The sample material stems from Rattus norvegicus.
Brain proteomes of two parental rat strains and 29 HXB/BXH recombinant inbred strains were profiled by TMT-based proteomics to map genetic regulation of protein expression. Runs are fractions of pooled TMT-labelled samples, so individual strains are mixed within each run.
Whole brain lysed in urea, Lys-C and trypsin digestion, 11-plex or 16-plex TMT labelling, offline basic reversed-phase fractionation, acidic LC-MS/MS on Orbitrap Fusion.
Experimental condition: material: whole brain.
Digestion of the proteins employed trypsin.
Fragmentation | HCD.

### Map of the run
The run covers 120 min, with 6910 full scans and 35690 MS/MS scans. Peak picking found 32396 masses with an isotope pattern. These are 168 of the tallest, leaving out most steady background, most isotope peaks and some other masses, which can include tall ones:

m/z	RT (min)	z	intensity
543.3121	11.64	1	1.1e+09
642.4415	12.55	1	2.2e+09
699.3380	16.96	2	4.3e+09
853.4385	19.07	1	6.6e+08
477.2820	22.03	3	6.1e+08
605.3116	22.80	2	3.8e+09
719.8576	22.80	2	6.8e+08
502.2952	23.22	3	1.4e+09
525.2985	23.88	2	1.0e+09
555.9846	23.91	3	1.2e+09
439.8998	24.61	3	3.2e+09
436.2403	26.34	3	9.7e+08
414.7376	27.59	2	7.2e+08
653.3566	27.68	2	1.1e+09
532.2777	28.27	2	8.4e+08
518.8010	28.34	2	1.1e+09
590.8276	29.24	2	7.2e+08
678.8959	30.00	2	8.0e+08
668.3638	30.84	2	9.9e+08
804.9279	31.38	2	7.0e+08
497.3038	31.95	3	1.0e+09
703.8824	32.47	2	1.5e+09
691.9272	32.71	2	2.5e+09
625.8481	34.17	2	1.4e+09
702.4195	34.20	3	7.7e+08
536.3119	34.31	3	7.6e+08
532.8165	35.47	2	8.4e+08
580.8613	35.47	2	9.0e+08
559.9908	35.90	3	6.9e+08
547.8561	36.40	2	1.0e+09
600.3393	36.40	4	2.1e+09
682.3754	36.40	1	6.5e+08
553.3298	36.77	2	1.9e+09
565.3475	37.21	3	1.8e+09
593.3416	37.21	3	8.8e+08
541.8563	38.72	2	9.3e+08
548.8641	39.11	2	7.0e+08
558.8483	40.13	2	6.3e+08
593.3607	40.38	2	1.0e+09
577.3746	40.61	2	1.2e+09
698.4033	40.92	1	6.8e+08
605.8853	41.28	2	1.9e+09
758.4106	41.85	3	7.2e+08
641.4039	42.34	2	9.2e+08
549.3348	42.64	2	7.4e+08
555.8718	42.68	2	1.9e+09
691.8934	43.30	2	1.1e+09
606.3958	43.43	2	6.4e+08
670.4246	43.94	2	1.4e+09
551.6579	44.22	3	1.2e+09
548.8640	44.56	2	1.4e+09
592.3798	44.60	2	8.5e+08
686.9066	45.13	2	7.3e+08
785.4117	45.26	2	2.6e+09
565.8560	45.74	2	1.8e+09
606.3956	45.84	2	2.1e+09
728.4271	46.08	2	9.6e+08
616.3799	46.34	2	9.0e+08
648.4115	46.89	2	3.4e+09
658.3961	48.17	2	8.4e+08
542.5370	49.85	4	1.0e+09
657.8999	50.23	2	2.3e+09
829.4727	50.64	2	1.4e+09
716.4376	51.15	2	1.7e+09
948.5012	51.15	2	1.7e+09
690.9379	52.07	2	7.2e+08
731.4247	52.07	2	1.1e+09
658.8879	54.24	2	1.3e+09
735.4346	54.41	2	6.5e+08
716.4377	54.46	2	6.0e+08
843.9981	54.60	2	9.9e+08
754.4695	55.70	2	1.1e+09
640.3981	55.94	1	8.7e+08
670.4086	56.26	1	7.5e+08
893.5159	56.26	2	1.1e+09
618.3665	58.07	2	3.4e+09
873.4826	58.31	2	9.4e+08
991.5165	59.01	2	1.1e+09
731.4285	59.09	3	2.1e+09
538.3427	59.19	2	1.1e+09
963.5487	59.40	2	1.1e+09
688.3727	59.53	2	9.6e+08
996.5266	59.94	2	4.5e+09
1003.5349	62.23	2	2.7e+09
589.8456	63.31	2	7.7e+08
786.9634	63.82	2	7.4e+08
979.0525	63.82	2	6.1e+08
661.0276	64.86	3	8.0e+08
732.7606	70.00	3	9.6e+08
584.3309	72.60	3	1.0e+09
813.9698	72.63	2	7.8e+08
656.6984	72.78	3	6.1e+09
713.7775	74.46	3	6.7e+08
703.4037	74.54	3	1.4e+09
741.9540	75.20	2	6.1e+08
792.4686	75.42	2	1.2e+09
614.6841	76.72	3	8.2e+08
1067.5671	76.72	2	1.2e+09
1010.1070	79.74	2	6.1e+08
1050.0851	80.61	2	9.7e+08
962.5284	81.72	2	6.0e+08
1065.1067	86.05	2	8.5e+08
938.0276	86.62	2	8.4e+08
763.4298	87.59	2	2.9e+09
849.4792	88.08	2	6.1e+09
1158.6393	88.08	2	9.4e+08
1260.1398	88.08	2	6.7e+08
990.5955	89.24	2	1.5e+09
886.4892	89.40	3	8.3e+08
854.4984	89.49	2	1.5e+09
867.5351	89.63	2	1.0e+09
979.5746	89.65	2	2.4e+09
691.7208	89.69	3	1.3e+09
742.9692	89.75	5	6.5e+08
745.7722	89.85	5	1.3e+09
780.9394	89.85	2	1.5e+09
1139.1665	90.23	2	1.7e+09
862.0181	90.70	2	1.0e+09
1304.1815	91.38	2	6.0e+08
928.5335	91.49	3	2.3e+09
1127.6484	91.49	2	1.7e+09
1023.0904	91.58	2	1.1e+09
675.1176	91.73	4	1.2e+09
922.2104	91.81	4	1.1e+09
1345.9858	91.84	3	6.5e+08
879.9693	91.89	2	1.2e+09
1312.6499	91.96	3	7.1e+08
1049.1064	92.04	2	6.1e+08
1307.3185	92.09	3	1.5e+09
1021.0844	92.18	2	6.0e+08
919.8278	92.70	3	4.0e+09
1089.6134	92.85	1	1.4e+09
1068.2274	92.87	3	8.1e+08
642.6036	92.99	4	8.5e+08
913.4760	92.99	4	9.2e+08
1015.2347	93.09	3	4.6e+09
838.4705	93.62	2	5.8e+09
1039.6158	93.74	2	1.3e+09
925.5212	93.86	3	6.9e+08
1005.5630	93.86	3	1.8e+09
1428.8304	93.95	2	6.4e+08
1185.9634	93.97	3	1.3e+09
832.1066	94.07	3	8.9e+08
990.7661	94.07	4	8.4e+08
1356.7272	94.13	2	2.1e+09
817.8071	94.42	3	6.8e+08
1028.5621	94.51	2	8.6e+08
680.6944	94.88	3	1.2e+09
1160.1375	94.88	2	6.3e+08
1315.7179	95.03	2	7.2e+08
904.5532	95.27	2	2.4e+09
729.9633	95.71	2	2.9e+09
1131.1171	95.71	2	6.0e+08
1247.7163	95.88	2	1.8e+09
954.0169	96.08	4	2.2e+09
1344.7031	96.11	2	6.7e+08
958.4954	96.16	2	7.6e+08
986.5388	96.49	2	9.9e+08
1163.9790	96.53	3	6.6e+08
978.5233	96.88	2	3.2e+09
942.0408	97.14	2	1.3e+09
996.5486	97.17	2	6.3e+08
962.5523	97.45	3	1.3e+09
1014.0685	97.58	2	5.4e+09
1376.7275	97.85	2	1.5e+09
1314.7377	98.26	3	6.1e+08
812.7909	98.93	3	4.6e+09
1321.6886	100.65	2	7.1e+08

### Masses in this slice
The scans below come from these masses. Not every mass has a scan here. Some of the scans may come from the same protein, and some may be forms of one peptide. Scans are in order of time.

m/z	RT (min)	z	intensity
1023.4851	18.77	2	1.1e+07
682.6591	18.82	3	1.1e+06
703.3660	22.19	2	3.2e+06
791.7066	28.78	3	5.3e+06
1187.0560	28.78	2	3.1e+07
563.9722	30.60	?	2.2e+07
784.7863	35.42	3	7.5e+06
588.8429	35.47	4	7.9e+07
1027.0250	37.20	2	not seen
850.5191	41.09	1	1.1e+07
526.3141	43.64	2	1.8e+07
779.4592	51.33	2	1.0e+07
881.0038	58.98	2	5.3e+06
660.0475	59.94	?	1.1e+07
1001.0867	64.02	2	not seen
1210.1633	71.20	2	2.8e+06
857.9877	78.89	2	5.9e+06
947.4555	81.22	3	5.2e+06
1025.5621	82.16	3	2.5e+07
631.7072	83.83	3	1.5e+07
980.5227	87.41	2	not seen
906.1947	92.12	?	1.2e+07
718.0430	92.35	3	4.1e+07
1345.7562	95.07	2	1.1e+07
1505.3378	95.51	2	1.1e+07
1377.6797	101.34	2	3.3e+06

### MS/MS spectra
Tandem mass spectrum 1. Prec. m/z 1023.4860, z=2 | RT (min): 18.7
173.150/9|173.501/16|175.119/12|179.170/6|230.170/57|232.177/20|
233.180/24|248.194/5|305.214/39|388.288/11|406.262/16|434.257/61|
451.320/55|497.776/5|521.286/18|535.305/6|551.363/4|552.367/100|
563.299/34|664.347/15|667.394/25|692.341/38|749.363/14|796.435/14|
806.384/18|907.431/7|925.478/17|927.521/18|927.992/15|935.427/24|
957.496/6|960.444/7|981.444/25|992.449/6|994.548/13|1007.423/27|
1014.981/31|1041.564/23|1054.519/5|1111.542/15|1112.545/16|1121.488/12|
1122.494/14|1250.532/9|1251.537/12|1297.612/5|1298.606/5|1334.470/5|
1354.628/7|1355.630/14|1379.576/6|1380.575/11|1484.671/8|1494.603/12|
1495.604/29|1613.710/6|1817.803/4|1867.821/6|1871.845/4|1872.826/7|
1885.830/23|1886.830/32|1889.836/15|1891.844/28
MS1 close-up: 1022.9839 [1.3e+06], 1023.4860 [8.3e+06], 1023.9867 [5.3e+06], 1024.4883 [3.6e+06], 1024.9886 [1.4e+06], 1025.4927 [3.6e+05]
Fragment annotation:
  305.214 intact tag
  406.262 a1+
  434.257 b1+
  451.320 y1+
  535.305 a2+
  552.367 y2+
  563.299 b2+
  664.347 a3+
  667.394 y3+
  692.341 b3+
  749.363 b4+
  796.435 y4+
  806.384 b5+
  907.431 a6+
  925.478 y5+
  935.427 b6+
  992.449 b7+
  1014.981 precursor-NH3++
  1054.519 y6+
  1111.542 y7+
  1112.545 y7+ isotope
  1121.488 b8+
  1122.494 b8+ isotope
  1250.532 b9+
  1251.537 b9+ isotope
  1297.612 y9+
  1298.606 y9+ isotope
  1354.628 y10+
  1379.576 b10+
  1494.603 b11+
Proposed sequence: [TMTpro]-EEEGGEGEEEDTK[TMTpro] 99%
From: Neurofilament light polypeptide (Nefl, P19527)

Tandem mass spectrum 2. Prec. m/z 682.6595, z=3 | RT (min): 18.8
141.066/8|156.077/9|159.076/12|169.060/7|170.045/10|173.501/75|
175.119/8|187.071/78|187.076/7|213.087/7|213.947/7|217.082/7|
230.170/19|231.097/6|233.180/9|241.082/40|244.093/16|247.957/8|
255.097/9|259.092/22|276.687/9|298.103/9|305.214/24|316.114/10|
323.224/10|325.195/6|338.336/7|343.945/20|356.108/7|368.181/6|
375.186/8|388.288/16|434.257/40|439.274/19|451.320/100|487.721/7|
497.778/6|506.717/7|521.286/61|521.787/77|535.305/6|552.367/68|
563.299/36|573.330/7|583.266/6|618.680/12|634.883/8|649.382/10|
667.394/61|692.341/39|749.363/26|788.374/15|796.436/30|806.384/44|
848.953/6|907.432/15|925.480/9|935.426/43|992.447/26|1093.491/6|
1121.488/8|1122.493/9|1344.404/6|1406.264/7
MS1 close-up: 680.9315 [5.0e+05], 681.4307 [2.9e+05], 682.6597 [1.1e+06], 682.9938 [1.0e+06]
The same neutral mass as scan 1, in a different charge state and at about the same time. The peaks in common include scan 1's b6+, b7+, b8+, y1+, y2+, y3+, y4+ and y5+.
Fragment annotation:
  159.076 internal EG-CO
  169.060 internal EG-H2O
  187.071 internal EG
  217.082 internal DT
  231.097 internal EE-CO
  241.082 internal EE-H2O
  244.093 internal EGG
  259.092 internal EE
  276.687 y2++
  298.103 internal EEG-H2O
  305.214 intact tag
  316.114 internal EEG
  325.195 y3-H2O++
  434.257 b1+
  451.320 y1+
  535.305 a2+
  552.367 y2+
  563.299 b2+
  649.382 y3-H2O+
  667.394 y3+
  692.341 b3+
  749.363 b4+
  788.374 b5-H2O+
  796.436 y4+
  806.384 b5+
  907.432 a6+
  925.480 y5+
  935.426 b6+
  992.447 b7+
  1093.491 a8+
  1121.488 b8+
  1122.493 b8+ isotope
Proposed sequence: [TMTpro]-EEEGGEGEEEDTK[TMTpro] 99%
From: Neurofilament light polypeptide (Nefl, P19527)

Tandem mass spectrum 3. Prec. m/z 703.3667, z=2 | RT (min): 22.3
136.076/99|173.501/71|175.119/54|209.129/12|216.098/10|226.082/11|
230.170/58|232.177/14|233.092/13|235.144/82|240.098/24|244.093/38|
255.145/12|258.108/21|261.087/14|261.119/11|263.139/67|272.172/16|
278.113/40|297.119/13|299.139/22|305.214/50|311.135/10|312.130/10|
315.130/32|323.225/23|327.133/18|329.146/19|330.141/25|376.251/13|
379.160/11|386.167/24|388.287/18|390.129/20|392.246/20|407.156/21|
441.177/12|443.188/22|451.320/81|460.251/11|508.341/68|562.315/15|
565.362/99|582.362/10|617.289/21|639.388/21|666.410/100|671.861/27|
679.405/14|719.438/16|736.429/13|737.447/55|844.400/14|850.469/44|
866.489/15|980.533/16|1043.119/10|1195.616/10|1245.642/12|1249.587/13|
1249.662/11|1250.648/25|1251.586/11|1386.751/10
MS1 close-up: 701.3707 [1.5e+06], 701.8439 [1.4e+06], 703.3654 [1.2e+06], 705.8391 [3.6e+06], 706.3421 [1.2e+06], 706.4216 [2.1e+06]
Fragment annotation:
  216.098 internal SGA
  240.098 b3-H2O+
  258.108 b3+
  305.214 intact tag
  311.135 b4-H2O+
  329.146 b4+
  386.167 b5+
  443.188 b6+
  451.320 y1+
  508.341 y2+
  565.362 y3+
  679.405 y5+
  736.429 y6+
  850.469 y8+
Proposed sequence: [Acetyl]-ASGAGGIGGGGGGGK[TMTpro] 90%
From: Nuclear pore complex protein Nup153 (Nup153, P49791)

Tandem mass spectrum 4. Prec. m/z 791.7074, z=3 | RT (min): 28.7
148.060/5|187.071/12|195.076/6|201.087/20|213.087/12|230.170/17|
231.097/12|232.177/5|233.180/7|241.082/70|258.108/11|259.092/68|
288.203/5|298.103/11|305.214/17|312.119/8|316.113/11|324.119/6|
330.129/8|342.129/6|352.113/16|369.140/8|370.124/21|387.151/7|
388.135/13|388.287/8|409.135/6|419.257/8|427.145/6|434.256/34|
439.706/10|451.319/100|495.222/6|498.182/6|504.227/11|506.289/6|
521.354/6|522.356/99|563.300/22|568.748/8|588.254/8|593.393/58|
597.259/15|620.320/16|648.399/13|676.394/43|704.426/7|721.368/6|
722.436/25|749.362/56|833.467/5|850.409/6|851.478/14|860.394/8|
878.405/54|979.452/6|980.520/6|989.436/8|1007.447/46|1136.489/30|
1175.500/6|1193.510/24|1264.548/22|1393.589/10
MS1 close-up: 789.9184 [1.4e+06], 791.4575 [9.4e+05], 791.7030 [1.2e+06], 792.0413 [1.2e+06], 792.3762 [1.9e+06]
Fragment annotation:
  187.071 internal EG
  201.087 internal AE
  231.097 internal EE-CO
  241.082 internal EE-H2O
  258.108 internal EGA
  259.092 internal EE
  298.103 internal EGE-H2O
  305.214 intact tag
  312.119 internal AEE-H2O
  316.113 internal EGE
  330.129 internal AEE
  370.124 internal EEE-H2O
  387.151 internal EEGA
  388.135 internal EEE
  434.256 b1+
  451.319 y1+
  522.356 y2+
  563.300 b2+
  593.393 y3+
  620.320 b3+
  704.426 y4-H2O+
  721.368 a4+
  722.436 y4+
  749.362 b4+
  833.467 y5-H2O+
  850.409 a5+
  851.478 y5+
  860.394 b5-H2O+
  878.405 b5+
  979.452 a6+
  980.520 y6+
  989.436 b6-H2O+
  1007.447 b6+
  1136.489 b7+
  1175.500 b8-H2O+
  1193.510 b8+
  1264.548 b9+
  1393.589 b10+
Proposed sequence: [TMTpro]-EEGEEEEGAEEEEAAK[TMTpro] 99%
From: Neurofilament light polypeptide (Nefl, P19527)

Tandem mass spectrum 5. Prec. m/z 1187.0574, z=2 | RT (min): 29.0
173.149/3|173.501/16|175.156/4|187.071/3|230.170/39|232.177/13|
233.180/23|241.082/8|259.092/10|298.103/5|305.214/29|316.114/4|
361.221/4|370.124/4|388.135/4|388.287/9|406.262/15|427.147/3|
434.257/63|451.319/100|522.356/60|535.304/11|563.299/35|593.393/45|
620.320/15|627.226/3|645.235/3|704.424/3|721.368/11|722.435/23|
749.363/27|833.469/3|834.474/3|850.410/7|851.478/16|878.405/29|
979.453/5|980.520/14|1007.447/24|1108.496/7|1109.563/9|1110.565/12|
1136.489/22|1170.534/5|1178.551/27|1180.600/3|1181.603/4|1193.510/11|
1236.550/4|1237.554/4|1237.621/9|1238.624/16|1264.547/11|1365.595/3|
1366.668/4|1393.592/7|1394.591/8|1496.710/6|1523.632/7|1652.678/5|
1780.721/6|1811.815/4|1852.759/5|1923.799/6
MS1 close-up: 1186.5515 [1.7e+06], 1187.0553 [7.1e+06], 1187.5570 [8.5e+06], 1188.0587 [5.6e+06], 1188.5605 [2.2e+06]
Same neutral mass as scan 4, in a different charge state and at about the same time. The peaks in common include that scan's b9+, b10+, y1+, y2+, y3+, y4+, y5+ and y6+.
Fragment annotation:
  187.071 internal EG
  241.082 internal EE-H2O
  259.092 internal EE
  298.103 internal EGE-H2O
  305.214 intact tag
  316.114 internal EGE
  370.124 internal EEE-H2O
  388.135 internal EEE
  406.262 a1+
  434.257 b1+
  451.319 y1+
  522.356 y2+
  535.304 a2+
  563.299 b2+
  593.393 y3+
  620.320 b3+
  704.424 y4-H2O+
  721.368 a4+
  722.435 y4+
  749.363 b4+
  833.469 y5-H2O+
  834.474 y5-H2O+ isotope
  850.410 a5+
  851.478 y5+
  878.405 b5+
  979.453 a6+
  980.520 y6+
  1007.447 b6+
  1108.496 a7+
  1109.563 y7+
  1110.565 y7+ isotope
  1136.489 b7+
  1178.551 precursor-NH3++
  1180.600 y8+
  1181.603 y8+ isotope
  1193.510 b8+
  1236.550 a9+
  1237.554 a9+ isotope
  1237.621 y9+
  1264.547 b9+
  1365.595 a10+
  1366.668 y10+
  1393.592 b10+
  1394.591 b10+ isotope
  1780.721 b13+
Proposed sequence: [TMTpro]-EEGEEEEGAEEEEAAK[TMTpro] 99%
From: Neurofilament light polypeptide (Nefl, P19527)

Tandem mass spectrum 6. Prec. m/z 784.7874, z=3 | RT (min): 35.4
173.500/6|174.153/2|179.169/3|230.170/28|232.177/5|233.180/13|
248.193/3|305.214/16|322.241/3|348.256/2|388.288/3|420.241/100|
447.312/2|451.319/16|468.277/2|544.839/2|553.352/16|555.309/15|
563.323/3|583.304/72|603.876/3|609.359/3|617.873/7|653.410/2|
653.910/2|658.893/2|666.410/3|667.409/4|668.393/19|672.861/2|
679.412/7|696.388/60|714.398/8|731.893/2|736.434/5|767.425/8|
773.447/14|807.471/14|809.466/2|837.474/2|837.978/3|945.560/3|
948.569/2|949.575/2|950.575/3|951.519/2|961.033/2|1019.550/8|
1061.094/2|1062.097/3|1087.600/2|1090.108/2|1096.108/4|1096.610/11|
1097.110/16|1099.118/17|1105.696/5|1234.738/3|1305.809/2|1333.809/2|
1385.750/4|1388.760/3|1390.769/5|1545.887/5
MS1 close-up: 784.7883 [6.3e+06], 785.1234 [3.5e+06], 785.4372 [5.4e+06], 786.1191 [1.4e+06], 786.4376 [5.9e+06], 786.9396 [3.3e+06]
Fragment annotation:
  305.214 intact tag
  447.312 b2++
  451.319 y1+
  544.839 b4-NH3++
  553.352 b4++
  609.359 b5-NH3++
  617.873 b5++
  658.893 b6-NH3++
  667.409 b6++
  679.412 y3+
  736.434 y4+
  773.447 b8++
  807.471 y5+
  837.474 b10++
  837.978 b10++ isotope
  951.519 b12++
  1019.550 y7+
  1105.696 b4+
  1234.738 b5+
  1305.809 a6+
  1333.809 b6+
  1545.887 b8+
Proposed sequence: [TMTpro]-K[TMTpro]RPDEVPDAGPMK[TMTpro] 99%
From: Neuroplastin (Nptn, P97546)

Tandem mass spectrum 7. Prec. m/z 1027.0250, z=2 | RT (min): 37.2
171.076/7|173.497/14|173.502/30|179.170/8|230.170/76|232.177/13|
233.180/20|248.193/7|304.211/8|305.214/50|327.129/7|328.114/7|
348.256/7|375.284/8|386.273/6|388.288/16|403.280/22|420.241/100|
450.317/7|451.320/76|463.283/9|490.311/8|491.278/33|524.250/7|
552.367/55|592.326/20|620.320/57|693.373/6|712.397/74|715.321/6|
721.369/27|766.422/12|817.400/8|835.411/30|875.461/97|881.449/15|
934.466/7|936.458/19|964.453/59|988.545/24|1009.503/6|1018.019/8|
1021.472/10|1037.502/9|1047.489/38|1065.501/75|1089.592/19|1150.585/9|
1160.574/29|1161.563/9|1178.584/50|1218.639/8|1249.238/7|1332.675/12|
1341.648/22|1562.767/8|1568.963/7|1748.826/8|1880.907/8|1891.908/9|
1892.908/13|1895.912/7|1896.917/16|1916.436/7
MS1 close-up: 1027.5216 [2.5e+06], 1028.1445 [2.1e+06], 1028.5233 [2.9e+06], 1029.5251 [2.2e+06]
Fragment annotation:
  305.214 intact tag
  420.241 b1+
  451.320 y1+
  463.283 a2+
  491.278 b2+
  552.367 y2+
  592.326 a3+
  620.320 b3+
  693.373 a4+
  712.397 y3+
  721.369 b4+
  817.400 y11++
  835.411 b5+
  875.461 y4+
  936.458 a6+
  964.453 b6+
  988.545 y5+
  1018.019 precursor-H2O++
  1037.502 a7+
  1047.489 b7-H2O+
  1065.501 b7+
  1089.592 y6+
  1150.585 a8+
  1160.574 b8-H2O+
  1161.563 b8-NH3+
  1178.584 b8+
  1218.639 y7+
  1332.675 y8+
  1341.648 b9+
  1562.767 y10+
Proposed sequence: [TMTpro]-DAETNETIYC[Carbamidomethyl]TK[TMTpro] 99%
From: Ral GTPase-activating protein subunit alpha-1 (Ralgapa1, O55007)

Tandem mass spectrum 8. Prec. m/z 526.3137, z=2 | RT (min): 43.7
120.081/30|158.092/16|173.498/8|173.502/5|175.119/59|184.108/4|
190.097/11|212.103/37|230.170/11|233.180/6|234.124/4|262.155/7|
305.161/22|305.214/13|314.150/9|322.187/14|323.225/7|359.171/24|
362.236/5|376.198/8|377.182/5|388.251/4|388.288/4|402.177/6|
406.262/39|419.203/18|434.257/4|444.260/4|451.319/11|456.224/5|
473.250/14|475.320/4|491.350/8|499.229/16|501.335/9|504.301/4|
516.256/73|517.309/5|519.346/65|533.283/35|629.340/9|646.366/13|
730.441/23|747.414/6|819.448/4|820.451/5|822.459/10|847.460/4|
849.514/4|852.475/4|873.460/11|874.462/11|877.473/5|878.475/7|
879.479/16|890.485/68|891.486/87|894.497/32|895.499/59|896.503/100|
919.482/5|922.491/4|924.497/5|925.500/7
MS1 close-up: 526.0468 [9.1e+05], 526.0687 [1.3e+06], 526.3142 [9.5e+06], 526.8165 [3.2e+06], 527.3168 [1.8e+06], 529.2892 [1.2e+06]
Fragment annotation:
  120.081 immonium F
  158.092 y1-NH3+
  175.119 y1+
  212.103 internal PGG
  305.161 y2-NH3+
  305.214 intact tag
  322.187 y2+
  359.171 internal PGGF
  406.262 b1+
  419.203 y4-NH3+
  491.350 a2+
  501.335 b2-H2O+
  516.256 y5-NH3+
  517.309 precursor-H2O++
  519.346 b2+
  533.283 y5+
  629.340 y6-NH3+
  646.366 y6+
  730.441 b5+
Proposed sequence: [TMTpro]-TIPGGFR 30%
From: ATIP4 (Mtus1, D2XRB8), if the peptide is right

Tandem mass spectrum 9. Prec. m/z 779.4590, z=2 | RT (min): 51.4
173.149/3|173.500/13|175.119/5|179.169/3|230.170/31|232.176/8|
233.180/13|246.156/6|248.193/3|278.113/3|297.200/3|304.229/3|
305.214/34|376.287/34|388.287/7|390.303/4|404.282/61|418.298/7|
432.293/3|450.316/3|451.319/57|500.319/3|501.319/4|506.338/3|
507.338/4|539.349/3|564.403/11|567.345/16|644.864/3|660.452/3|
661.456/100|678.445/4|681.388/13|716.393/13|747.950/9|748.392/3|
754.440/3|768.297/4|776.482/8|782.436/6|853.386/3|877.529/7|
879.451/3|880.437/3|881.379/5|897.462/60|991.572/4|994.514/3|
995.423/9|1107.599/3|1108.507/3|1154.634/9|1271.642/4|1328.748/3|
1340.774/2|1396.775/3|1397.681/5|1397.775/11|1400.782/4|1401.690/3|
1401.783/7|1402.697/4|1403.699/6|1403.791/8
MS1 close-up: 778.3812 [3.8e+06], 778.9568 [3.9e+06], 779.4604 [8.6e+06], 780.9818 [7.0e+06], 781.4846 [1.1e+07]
Fragment annotation:
  278.113 internal YN
  305.214 intact tag
  376.287 a1+
  404.282 b1+
  451.319 y1+
  539.349 a2+
  564.403 y2+
  567.345 b2+
  661.456 y3+
  681.388 b3+
  754.440 a4+
  776.482 y4+
  782.436 b4+
  877.529 y5+
  879.451 b5-H2O+
  880.437 b5-NH3+
  897.462 b5+
  991.572 y6+
  994.514 b6+
  1107.599 b7+
  1154.634 y7+
Proposed sequence: [TMTpro]-VYNTDPLK[TMTpro] 99%
From: WD repeat domain phosphoinositide-interacting protein 3 (Wdr45b, Q2MCP5)

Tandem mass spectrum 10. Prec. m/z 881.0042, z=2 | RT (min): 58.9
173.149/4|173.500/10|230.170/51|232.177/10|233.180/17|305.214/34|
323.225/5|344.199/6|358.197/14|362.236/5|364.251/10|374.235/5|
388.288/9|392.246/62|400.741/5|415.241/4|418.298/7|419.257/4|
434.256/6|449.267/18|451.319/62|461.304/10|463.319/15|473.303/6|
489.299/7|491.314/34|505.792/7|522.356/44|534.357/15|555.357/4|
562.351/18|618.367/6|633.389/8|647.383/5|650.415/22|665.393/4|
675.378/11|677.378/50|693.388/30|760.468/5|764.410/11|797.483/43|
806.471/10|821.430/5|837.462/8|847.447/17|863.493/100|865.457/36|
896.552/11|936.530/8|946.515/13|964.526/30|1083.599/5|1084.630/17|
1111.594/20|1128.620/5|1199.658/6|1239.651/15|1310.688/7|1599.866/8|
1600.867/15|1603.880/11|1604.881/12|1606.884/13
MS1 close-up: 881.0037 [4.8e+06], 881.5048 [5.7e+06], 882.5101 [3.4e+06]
Fragment annotation:
  305.214 intact tag
  364.251 a1+
  392.246 b1+
  449.267 b2+
  451.319 y1+
  522.356 y2+
  534.357 a3+
  562.351 b3+
  633.389 y3-NH3+
  650.415 y3+
  677.378 b4+
  764.410 b5+
  797.483 y4+
  837.462 a6+
  847.447 b6-H2O+
  865.457 b6+
  896.552 y5+
  936.530 a7+
  946.515 b7-H2O+
  964.526 b7+
  1083.599 a8+
  1084.630 y7+
  1111.594 b8+
  1199.658 y8+
  1239.651 b9+
  1310.688 b10+
Proposed sequence: [TMTpro]-SGIDSTVFQAK[TMTpro] 99%
From: Nuclear pore complex protein Nup153 (Nup153, P49791)

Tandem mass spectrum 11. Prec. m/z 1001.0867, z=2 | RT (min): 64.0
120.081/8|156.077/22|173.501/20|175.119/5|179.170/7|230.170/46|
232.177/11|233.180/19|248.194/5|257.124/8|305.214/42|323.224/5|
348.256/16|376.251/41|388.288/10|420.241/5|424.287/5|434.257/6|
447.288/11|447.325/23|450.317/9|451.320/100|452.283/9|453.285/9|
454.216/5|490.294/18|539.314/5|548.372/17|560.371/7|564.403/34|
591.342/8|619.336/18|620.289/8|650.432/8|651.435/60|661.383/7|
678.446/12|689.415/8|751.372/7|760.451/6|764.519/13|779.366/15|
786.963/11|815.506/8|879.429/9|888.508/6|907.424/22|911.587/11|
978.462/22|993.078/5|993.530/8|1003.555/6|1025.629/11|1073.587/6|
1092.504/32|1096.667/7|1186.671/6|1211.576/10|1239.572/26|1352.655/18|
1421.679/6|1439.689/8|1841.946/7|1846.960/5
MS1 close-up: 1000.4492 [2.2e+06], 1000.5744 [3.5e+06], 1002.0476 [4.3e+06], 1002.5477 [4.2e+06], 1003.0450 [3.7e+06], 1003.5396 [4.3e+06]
Fragment annotation:
  305.214 intact tag
  348.256 a1+
  376.251 b1+
  447.288 b2+
  451.320 y1+
  560.371 b3+
  564.403 y2+
  678.446 y3+
  689.415 b4+
  760.451 b5+
  815.506 y4+
  888.508 b6+
  1073.587 b8+
  1186.671 b9+
Proposed sequence: [TMTpro]-AALEAQNALHNIK[TMTpro] 99%
From: CUGBP Elav-like family member 2 (Celf2, Q792H5)

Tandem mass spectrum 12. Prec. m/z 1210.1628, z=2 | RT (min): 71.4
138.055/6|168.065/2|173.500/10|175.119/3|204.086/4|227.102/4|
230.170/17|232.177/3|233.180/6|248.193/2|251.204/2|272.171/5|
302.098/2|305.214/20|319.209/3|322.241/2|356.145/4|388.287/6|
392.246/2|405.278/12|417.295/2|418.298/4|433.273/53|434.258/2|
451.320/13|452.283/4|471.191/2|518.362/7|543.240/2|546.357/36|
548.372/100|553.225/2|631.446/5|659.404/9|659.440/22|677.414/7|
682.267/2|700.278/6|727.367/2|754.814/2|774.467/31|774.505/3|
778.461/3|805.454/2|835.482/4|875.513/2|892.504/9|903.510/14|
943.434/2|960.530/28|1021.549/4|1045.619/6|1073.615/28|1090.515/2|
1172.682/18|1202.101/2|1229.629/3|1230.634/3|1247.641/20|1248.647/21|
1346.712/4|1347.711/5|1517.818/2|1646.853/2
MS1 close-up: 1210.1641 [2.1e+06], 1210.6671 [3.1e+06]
Fragment annotation:
  227.102 internal PE
  302.098 internal DEG
  305.214 intact tag
  356.145 internal PEE
  405.278 a1+
  433.273 b1+
  451.320 y1+
  518.362 a2+
  546.357 b2+
  548.372 y2+
  631.446 a3+
  659.404 y3-H2O+
  659.440 b3+
  677.414 y3+
  774.467 b4+
  778.461 y4+
  835.482 y5+
  875.513 a5+
  892.504 y6+
  903.510 b5+
  960.530 b6+
  1021.549 y7+
  1045.619 a7+
  1073.615 b7+
  1172.682 b8+
  1229.629 y9-H2O+
  1230.634 y9-H2O+ isotope
  1247.641 y9+
  1248.647 y9+ isotope
  1346.712 y10+
  1347.711 y10+ isotope
Proposed sequence: [TMTpro]-QLIDEGIVPEEGGTEPK[TMTpro] 99%
From: Zc3hc1 protein (Zc3hc1, B2RYM6)

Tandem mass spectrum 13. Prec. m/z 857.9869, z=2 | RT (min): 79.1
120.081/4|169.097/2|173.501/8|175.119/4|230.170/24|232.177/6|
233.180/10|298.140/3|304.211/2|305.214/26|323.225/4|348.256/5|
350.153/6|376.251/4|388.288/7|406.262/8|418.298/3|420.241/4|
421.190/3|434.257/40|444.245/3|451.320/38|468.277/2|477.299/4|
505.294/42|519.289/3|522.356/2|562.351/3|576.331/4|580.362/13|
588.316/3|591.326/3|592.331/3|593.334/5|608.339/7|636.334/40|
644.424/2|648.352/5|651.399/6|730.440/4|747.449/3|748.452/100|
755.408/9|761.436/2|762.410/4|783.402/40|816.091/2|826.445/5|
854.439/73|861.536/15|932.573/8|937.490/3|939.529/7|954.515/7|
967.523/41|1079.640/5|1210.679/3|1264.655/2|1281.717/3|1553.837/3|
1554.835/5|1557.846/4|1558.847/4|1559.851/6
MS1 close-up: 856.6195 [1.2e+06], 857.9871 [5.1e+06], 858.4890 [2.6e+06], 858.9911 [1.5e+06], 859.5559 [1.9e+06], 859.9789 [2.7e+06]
Fragment annotation:
  120.081 immonium F
  169.097 internal PA
  298.140 internal PAE
  305.214 intact tag
  350.153 internal AMF
  406.262 a1+
  421.190 internal AMFA
  434.257 b1+
  451.320 y1+
  477.299 a2+
  505.294 b2+
  562.351 y2-H2O+
  580.362 y2+
  608.339 a3+
  636.334 b3+
  651.399 y3+
  730.440 y4-H2O+
  748.452 y4+
  755.408 a4+
  783.402 b4+
  826.445 a5+
  854.439 b5+
  861.536 y5+
  932.573 y6+
  939.529 a6+
  967.523 b6+
  1079.640 y7+
  1210.679 y8+
  1264.655 b9+
  1281.717 y9+
Proposed sequence: [TMTpro]-EAMFALPAEK[TMTpro] 99%
From: Disheveled-associated activator of morphogenesis 1 (Daam1, A0A8I6GM04)

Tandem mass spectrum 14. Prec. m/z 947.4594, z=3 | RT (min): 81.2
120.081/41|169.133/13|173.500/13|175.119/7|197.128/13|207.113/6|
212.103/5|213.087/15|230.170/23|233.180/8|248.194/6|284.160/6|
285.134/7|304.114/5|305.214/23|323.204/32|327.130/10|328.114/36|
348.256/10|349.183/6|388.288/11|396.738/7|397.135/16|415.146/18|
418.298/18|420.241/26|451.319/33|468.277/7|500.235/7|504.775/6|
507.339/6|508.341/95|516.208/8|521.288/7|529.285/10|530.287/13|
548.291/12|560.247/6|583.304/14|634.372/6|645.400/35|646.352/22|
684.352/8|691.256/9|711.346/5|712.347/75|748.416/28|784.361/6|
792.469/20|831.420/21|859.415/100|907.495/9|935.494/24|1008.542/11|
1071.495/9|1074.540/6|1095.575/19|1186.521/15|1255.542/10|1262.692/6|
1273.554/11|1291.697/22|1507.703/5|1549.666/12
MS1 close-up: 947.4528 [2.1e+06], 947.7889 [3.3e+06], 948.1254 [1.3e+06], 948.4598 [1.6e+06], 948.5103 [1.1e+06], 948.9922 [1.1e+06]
Fragment annotation:
  120.081 immonium F
  169.133 internal PV-CO
  197.128 internal PV
  213.087 internal PD
  284.160 internal PVS
  285.134 internal FH
  304.114 internal STD
  305.214 intact tag
  323.204 y3++
  328.114 internal PDD
  396.738 y4++
  415.146 internal PDDS
  420.241 b1+
  451.319 y1+
  500.235 internal PVSTD
  504.775 y6++
  508.341 y2+
  548.291 y7++
  583.304 b2+
  645.400 y3+
  646.352 y9++
  684.352 a3+
  691.256 internal PDDSFE
  712.347 b3+
  792.469 y4+
  831.420 a4+
  859.415 b4+
  907.495 y5+
  1008.542 y6+
  1071.495 b6+
  1095.575 y7+
  1186.521 b7+
  1255.542 b8-H2O+
  1273.554 b8+
  1291.697 y9+
  1549.666 b10+
Proposed sequence: [TMTpro]-DYEFPDDSFEPVSTDFHGK[TMTpro] 99%
From: ATP-binding cassette, subfamily A (ABC1), member 8a (Abca8a, D3ZCF8)

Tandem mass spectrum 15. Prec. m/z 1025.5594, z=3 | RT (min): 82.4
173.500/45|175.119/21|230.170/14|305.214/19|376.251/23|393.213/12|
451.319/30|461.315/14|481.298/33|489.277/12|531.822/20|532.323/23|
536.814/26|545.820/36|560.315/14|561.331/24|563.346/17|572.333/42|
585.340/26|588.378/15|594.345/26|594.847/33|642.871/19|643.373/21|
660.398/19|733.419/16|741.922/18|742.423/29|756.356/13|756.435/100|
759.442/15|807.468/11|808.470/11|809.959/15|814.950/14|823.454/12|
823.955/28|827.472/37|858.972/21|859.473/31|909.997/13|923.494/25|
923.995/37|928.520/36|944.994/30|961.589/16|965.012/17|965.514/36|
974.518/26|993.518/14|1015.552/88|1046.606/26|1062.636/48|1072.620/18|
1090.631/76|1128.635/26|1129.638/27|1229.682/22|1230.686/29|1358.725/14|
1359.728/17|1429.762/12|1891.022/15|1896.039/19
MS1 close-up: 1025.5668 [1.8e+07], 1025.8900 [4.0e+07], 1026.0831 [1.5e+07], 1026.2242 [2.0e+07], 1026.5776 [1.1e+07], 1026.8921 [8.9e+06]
Fragment annotation:
  175.119 y1+
  305.214 intact tag
  393.213 internal TPPP
  461.315 b1+
  489.277 y4+
  536.814 b7-H2O++
  545.820 b7++
  560.315 y5+
  585.340 b8-H2O++
  594.345 b8++
  594.847 b8++ isotope
  642.871 b9++
  643.373 b9++ isotope
  741.922 b11++
  742.423 b11++ isotope
  756.435 y7+
  823.454 b12++
  827.472 y8+
  858.972 b13++
  859.473 b13++ isotope
  923.494 b14++
  923.995 b14++ isotope
  928.520 y9+
  965.012 b15-H2O++
  965.514 b15-H2O++ isotope
  1015.552 y10+
  1062.636 a7+
  1072.620 b7-H2O+
  1090.631 b7+
  1128.635 y11+
  1129.638 y11+ isotope
  1229.682 y12+
  1230.686 y12+ isotope
  1358.725 y13+
  1359.728 y13+ isotope
  1429.762 y14+
Proposed sequence: [TMTpro]-RPLGNFTPPPTYAETLSTAPVASQVR 99%
From: Synaptopodin (Synpo, Q9Z327)

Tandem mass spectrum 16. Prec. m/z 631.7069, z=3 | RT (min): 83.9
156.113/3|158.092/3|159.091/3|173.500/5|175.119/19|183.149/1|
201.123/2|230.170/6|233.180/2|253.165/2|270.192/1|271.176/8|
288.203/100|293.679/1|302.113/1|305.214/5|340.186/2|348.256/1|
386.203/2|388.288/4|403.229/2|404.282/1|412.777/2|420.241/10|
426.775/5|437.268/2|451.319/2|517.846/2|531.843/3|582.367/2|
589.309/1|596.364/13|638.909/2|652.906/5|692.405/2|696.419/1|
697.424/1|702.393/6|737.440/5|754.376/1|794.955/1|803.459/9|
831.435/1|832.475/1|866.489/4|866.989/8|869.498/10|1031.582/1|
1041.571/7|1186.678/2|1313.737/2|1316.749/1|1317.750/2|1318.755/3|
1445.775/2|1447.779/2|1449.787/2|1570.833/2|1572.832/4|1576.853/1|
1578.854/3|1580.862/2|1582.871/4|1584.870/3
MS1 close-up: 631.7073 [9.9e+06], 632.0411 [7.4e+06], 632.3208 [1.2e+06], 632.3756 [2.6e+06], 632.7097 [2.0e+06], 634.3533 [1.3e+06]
Fragment annotation:
  158.092 y1-NH3+
  159.091 immonium W
  175.119 y1+
  270.192 y2-H2O+
  271.176 y2-NH3+
  288.203 y2+
  302.113 internal WD
  305.214 intact tag
  340.186 internal PLE
  386.203 y3-NH3+
  403.229 y3+
  420.241 b1+
  426.775 b2++
  531.843 b4++
  589.309 y4+
  596.364 b5++
  652.906 b6++
  702.393 y5+
  737.440 y9++
  754.376 internal PLELWD
  803.459 b8++
  831.435 y6+
  1041.571 y8+
Proposed sequence: [TMTpro]-DK[TMTpro]PLELWDIR 99%
From: WD repeat domain 11 (Wdr11, A0A8I6ACB1)

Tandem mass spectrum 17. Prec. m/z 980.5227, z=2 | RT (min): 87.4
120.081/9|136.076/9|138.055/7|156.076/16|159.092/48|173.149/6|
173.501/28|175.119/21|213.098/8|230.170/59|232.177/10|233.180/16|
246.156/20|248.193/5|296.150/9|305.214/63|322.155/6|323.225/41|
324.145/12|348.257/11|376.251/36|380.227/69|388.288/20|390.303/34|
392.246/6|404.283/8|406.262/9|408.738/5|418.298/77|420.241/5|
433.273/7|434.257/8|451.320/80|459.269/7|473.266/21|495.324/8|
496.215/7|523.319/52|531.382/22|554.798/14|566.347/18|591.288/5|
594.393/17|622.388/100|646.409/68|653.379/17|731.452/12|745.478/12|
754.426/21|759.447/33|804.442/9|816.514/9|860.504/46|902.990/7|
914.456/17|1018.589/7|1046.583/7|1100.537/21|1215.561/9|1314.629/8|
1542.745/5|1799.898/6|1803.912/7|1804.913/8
Fragment annotation:
  159.092 immonium W
  305.214 intact tag
  390.303 a1+
  418.298 b1+
  451.320 y1+
  531.382 b2+
  566.347 y2+
  646.409 b3+
  653.379 y3+
  745.478 b4+
  754.426 y4+
  860.504 b5+
  914.456 y5+
  1018.589 a6+
  1046.583 b6+
  1100.537 y6+
  1215.561 y7+
  1314.629 y8+
  1542.745 y10+
Proposed sequence: [TMTpro]-ILDVDWC[Carbamidomethyl]TSDK[TMTpro] 99%
From: WD repeat domain 11 (Wdr11, A0A8I6ACB1)

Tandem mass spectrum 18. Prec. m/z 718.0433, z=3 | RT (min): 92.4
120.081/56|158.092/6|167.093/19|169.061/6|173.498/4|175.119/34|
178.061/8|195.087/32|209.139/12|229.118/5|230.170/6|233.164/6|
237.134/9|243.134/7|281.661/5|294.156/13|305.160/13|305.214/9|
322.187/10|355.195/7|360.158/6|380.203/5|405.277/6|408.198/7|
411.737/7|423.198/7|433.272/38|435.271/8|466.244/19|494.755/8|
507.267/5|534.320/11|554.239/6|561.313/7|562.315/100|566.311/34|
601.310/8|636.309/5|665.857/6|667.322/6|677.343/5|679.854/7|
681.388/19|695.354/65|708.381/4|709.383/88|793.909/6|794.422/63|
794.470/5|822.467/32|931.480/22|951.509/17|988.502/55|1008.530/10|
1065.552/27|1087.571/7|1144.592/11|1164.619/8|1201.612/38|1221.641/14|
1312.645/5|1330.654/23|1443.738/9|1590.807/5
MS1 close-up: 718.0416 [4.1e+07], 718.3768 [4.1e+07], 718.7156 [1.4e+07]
Fragment annotation:
  120.081 immonium F
  158.092 y1-NH3+
  167.093 internal GH-CO
  175.119 y1+
  195.087 internal GH
  209.139 internal HV-CO
  229.118 internal VE
  237.134 internal HV
  243.134 internal LE
  294.156 internal VGH
  305.160 y2-NH3+
  305.214 intact tag
  322.187 y2+
  360.158 internal VEM
  405.277 a1+
  423.198 internal GHVE
  433.272 b1+
  435.271 y3+
  466.244 y7++
  494.755 y8++
  534.320 a2+
  562.315 b2+
  566.311 y4+
  601.310 y11++
  677.343 y5-H2O+
  679.854 b10++
  681.388 a3+
  695.354 y5+
  709.383 b3+
  793.909 b12++
  794.422 y6+
  794.470 a4+
  822.467 b4+
  931.480 y7+
  951.509 b5+
  988.502 y8+
  1008.530 b6+
  1065.552 b7+
  1087.571 y9+
  1144.592 y10+
  1164.619 b8+
  1201.612 y11+
  1221.641 b9+
  1312.645 y12-H2O+
  1330.654 y12+
  1443.738 y13+
  1590.807 y14+
Proposed sequence: [TMTpro]-QEFLEGGVGHVEMLFR 99%
From: WD repeat domain phosphoinositide-interacting protein 3 (Wdr45b, Q2MCP5)

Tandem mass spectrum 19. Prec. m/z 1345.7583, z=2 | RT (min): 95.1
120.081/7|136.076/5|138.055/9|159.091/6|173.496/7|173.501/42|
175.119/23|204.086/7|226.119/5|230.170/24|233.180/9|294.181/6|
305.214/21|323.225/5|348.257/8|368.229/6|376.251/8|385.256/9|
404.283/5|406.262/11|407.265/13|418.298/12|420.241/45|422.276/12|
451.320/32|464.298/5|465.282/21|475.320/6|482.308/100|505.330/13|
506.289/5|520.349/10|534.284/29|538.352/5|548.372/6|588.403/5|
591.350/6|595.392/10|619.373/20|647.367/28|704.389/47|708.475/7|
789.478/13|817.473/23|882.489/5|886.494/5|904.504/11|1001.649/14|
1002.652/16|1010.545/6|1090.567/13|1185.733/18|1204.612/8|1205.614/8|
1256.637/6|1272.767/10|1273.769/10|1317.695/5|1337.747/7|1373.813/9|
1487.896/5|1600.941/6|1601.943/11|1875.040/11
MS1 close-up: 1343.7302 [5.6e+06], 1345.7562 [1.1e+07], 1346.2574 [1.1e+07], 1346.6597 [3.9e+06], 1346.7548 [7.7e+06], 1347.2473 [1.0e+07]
Fragment annotation:
  175.119 y1+
  294.181 internal PPV
  305.214 intact tag
  368.229 y3-NH3+
  385.256 y3+
  407.265 internal PPVL
  420.241 b1+
  464.298 y4-H2O+
  465.282 y4-NH3+
  482.308 y4+
  506.289 a2+
  520.349 internal PPVLI
  534.284 b2+
  591.350 internal PSPPVL
  595.392 y5+
  619.373 a3+
  647.367 b3+
  704.389 b4+
  708.475 y6+
  789.478 a5+
  817.473 b5+
  886.494 b6-H2O+
  904.504 b6+
  1001.649 y9+
  1002.652 y9+ isotope
  1090.567 b8+
  1185.733 y11+
  1204.612 b9+
  1205.614 b9+ isotope
  1272.767 y12+
  1273.769 y12+ isotope
  1317.695 b10+
  1373.813 y13+
  1600.941 y15+
  1601.943 y15+ isotope
Proposed sequence: [TMTpro]-DNLGISADNLTSPSPPVLIPPLR 99%
From: Ral GTPase-activating protein subunit alpha-1 (Ralgapa1, O55007)

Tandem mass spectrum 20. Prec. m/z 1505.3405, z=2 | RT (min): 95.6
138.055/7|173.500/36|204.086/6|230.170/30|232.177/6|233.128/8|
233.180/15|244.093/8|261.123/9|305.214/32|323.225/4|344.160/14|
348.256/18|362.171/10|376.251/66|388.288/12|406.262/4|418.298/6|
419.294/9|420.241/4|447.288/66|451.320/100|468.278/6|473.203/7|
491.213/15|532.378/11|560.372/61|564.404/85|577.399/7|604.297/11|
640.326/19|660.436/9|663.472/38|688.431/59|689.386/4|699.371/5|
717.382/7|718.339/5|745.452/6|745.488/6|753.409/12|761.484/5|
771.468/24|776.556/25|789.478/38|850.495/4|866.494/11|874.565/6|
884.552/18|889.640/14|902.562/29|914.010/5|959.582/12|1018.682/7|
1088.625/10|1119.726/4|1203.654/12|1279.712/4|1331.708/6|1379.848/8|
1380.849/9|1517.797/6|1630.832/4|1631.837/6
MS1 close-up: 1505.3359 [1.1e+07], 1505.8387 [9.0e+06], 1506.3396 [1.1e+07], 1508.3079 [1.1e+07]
Fragment annotation:
  233.128 internal PY-CO
  244.093 internal DQ
  261.123 internal PY
  305.214 intact tag
  344.160 internal PYT-H2O
  348.256 a1+
  362.171 internal PYT
  376.251 b1+
  419.294 a2+
  447.288 b2+
  451.320 y1+
  491.213 internal PYTE
  532.378 a3+
  560.372 b3+
  564.404 y2+
  604.297 internal PYTEL
  660.436 a4+
  663.472 y3+
  688.431 b4+
  717.382 internal PYTELL
  761.484 a5+
  771.468 b5-H2O+
  776.556 y4+
  789.478 b5+
  874.565 a6+
  884.552 b6-H2O+
  889.640 y5+
  902.562 b6+
  959.582 b7+
  1018.682 y6+
  1088.625 b8+
  1119.726 y7+
  1203.654 b9+
  1331.708 b10+
  1379.848 y9+
  1380.849 y9+ isotope
  1630.832 b13+
  1631.837 b13+ isotope
Proposed sequence: [TMTpro]-AALQTIGEDQGQNPYTELLVLK[TMTpro] 99%
From: WD repeat-containing protein 41 (Wdr41, B2RYI7)

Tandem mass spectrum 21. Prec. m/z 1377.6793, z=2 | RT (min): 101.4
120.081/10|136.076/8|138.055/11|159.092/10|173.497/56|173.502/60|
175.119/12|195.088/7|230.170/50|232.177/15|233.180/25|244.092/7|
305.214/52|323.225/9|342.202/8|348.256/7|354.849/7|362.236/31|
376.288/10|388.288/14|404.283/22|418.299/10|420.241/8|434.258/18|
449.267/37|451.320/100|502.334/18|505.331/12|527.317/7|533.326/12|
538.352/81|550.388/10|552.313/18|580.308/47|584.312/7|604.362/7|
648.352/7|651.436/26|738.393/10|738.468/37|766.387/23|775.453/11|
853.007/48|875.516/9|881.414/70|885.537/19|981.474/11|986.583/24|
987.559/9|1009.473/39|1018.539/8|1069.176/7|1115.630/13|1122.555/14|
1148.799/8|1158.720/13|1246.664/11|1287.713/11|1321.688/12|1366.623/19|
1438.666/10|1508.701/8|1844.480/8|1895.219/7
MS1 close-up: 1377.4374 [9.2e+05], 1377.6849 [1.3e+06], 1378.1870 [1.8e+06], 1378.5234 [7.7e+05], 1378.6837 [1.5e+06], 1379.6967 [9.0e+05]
Fragment annotation:
  120.081 immonium F
  159.092 immonium W
  244.092 internal DQ
  305.214 intact tag
  362.236 b1+
  449.267 b2+
  451.320 y1+
  538.352 y2+
  552.313 a3+
  580.308 b3+
  651.436 y3+
  738.393 a4+
  738.468 y4+
  766.387 b4+
  881.414 b5+
  885.537 y5+
  981.474 a6+
  986.583 y6+
  1009.473 b6+
  1115.630 y7+
  1122.555 b7+
  1246.664 y8+
  1366.623 b9+
  1508.701 b11+
Proposed sequence: [TMTpro]-GSMWDQLEDAAMETFSISK[TMTpro] 99%
From: MAP kinase-activating death domain protein (Madd, O08873)

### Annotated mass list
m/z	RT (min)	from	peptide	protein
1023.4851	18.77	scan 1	[TMTpro]-EEEGGEGEEEDTK[TMTpro]	Nefl
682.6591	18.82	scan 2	[TMTpro]-EEEGGEGEEEDTK[TMTpro]	Nefl
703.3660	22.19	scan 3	[Acetyl]-ASGAGGIGGGGGGGK[TMTpro]	Nup153
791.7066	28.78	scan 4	[TMTpro]-EEGEEEEGAEEEEAAK[TMTpro]	Nefl
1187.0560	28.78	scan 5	[TMTpro]-EEGEEEEGAEEEEAAK[TMTpro]	Nefl
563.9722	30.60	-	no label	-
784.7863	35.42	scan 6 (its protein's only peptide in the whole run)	[TMTpro]-K[TMTpro]RPDEVPDAGPMK[TMTpro]	Nptn (rests on one peptide)
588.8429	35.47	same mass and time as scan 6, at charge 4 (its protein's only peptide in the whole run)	[TMTpro]-K[TMTpro]RPDEVPDAGPMK[TMTpro]	Nptn (rests on one peptide)
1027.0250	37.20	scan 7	[TMTpro]-DAETNETIYC[Carbamidomethyl]TK[TMTpro]	Ralgapa1
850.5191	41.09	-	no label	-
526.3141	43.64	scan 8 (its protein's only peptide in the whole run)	[TMTpro]-TIPGGFR (only a guess)	Mtus1, if the peptide is right (rests on one peptide)
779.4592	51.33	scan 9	[TMTpro]-VYNTDPLK[TMTpro]	Wdr45b
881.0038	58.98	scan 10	[TMTpro]-SGIDSTVFQAK[TMTpro]	Nup153
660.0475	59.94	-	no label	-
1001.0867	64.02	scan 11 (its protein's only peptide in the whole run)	[TMTpro]-AALEAQNALHNIK[TMTpro]	Celf2 (rests on one peptide)
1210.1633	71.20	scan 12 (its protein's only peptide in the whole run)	[TMTpro]-QLIDEGIVPEEGGTEPK[TMTpro]	Zc3hc1 (rests on one peptide)
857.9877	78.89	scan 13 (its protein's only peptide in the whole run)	[TMTpro]-EAMFALPAEK[TMTpro]	Daam1 (rests on one peptide)
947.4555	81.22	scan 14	[TMTpro]-DYEFPDDSFEPVSTDFHGK[TMTpro]	Abca8a
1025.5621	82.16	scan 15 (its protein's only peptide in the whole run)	[TMTpro]-RPLGNFTPPPTYAETLSTAPVASQVR	Synpo (rests on one peptide)
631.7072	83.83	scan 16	[TMTpro]-DK[TMTpro]PLELWDIR	Wdr11
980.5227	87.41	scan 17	[TMTpro]-ILDVDWC[Carbamidomethyl]TSDK[TMTpro]	Wdr11
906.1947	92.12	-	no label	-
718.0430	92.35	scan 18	[TMTpro]-QEFLEGGVGHVEMLFR	Wdr45b
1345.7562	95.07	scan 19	[TMTpro]-DNLGISADNLTSPSPPVLIPPLR	Ralgapa1
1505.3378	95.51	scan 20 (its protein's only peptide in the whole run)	[TMTpro]-AALQTIGEDQGQNPYTELLVLK[TMTpro]	Wdr41 (rests on one peptide)
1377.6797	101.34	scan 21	[TMTpro]-GSMWDQLEDAAMETFSISK[TMTpro]	Madd

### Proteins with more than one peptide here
- Scans 1, 2, 4 and 5: 2 peptides of Neurofilament light polypeptide (Nefl, P19527). These scans cover residues 485-500 and 508-520 of its 542 residues.
- Scans 3 and 10: 2 peptides of Nuclear pore complex protein Nup153 (Nup153, P49791). These scans cover residues 2-16 and 344-354 of its 1468 residues.
- Scans 7 and 19: 2 peptides of Ral GTPase-activating protein subunit alpha-1 (Ralgapa1, O55007). These scans cover residues 284-295 and 1102-1124 of its 2035 residues.
- Scans 9 and 18: 2 peptides of WD repeat domain phosphoinositide-interacting protein 3 (Wdr45b, Q2MCP5). These scans cover residues 35-42 and 47-62 of its 344 residues.
- Scans 16 and 17: 2 peptides of WD repeat domain 11 (Wdr11, A0A8I6ACB1). These scans cover residues 589-598 and 798-808 of its 1224 residues.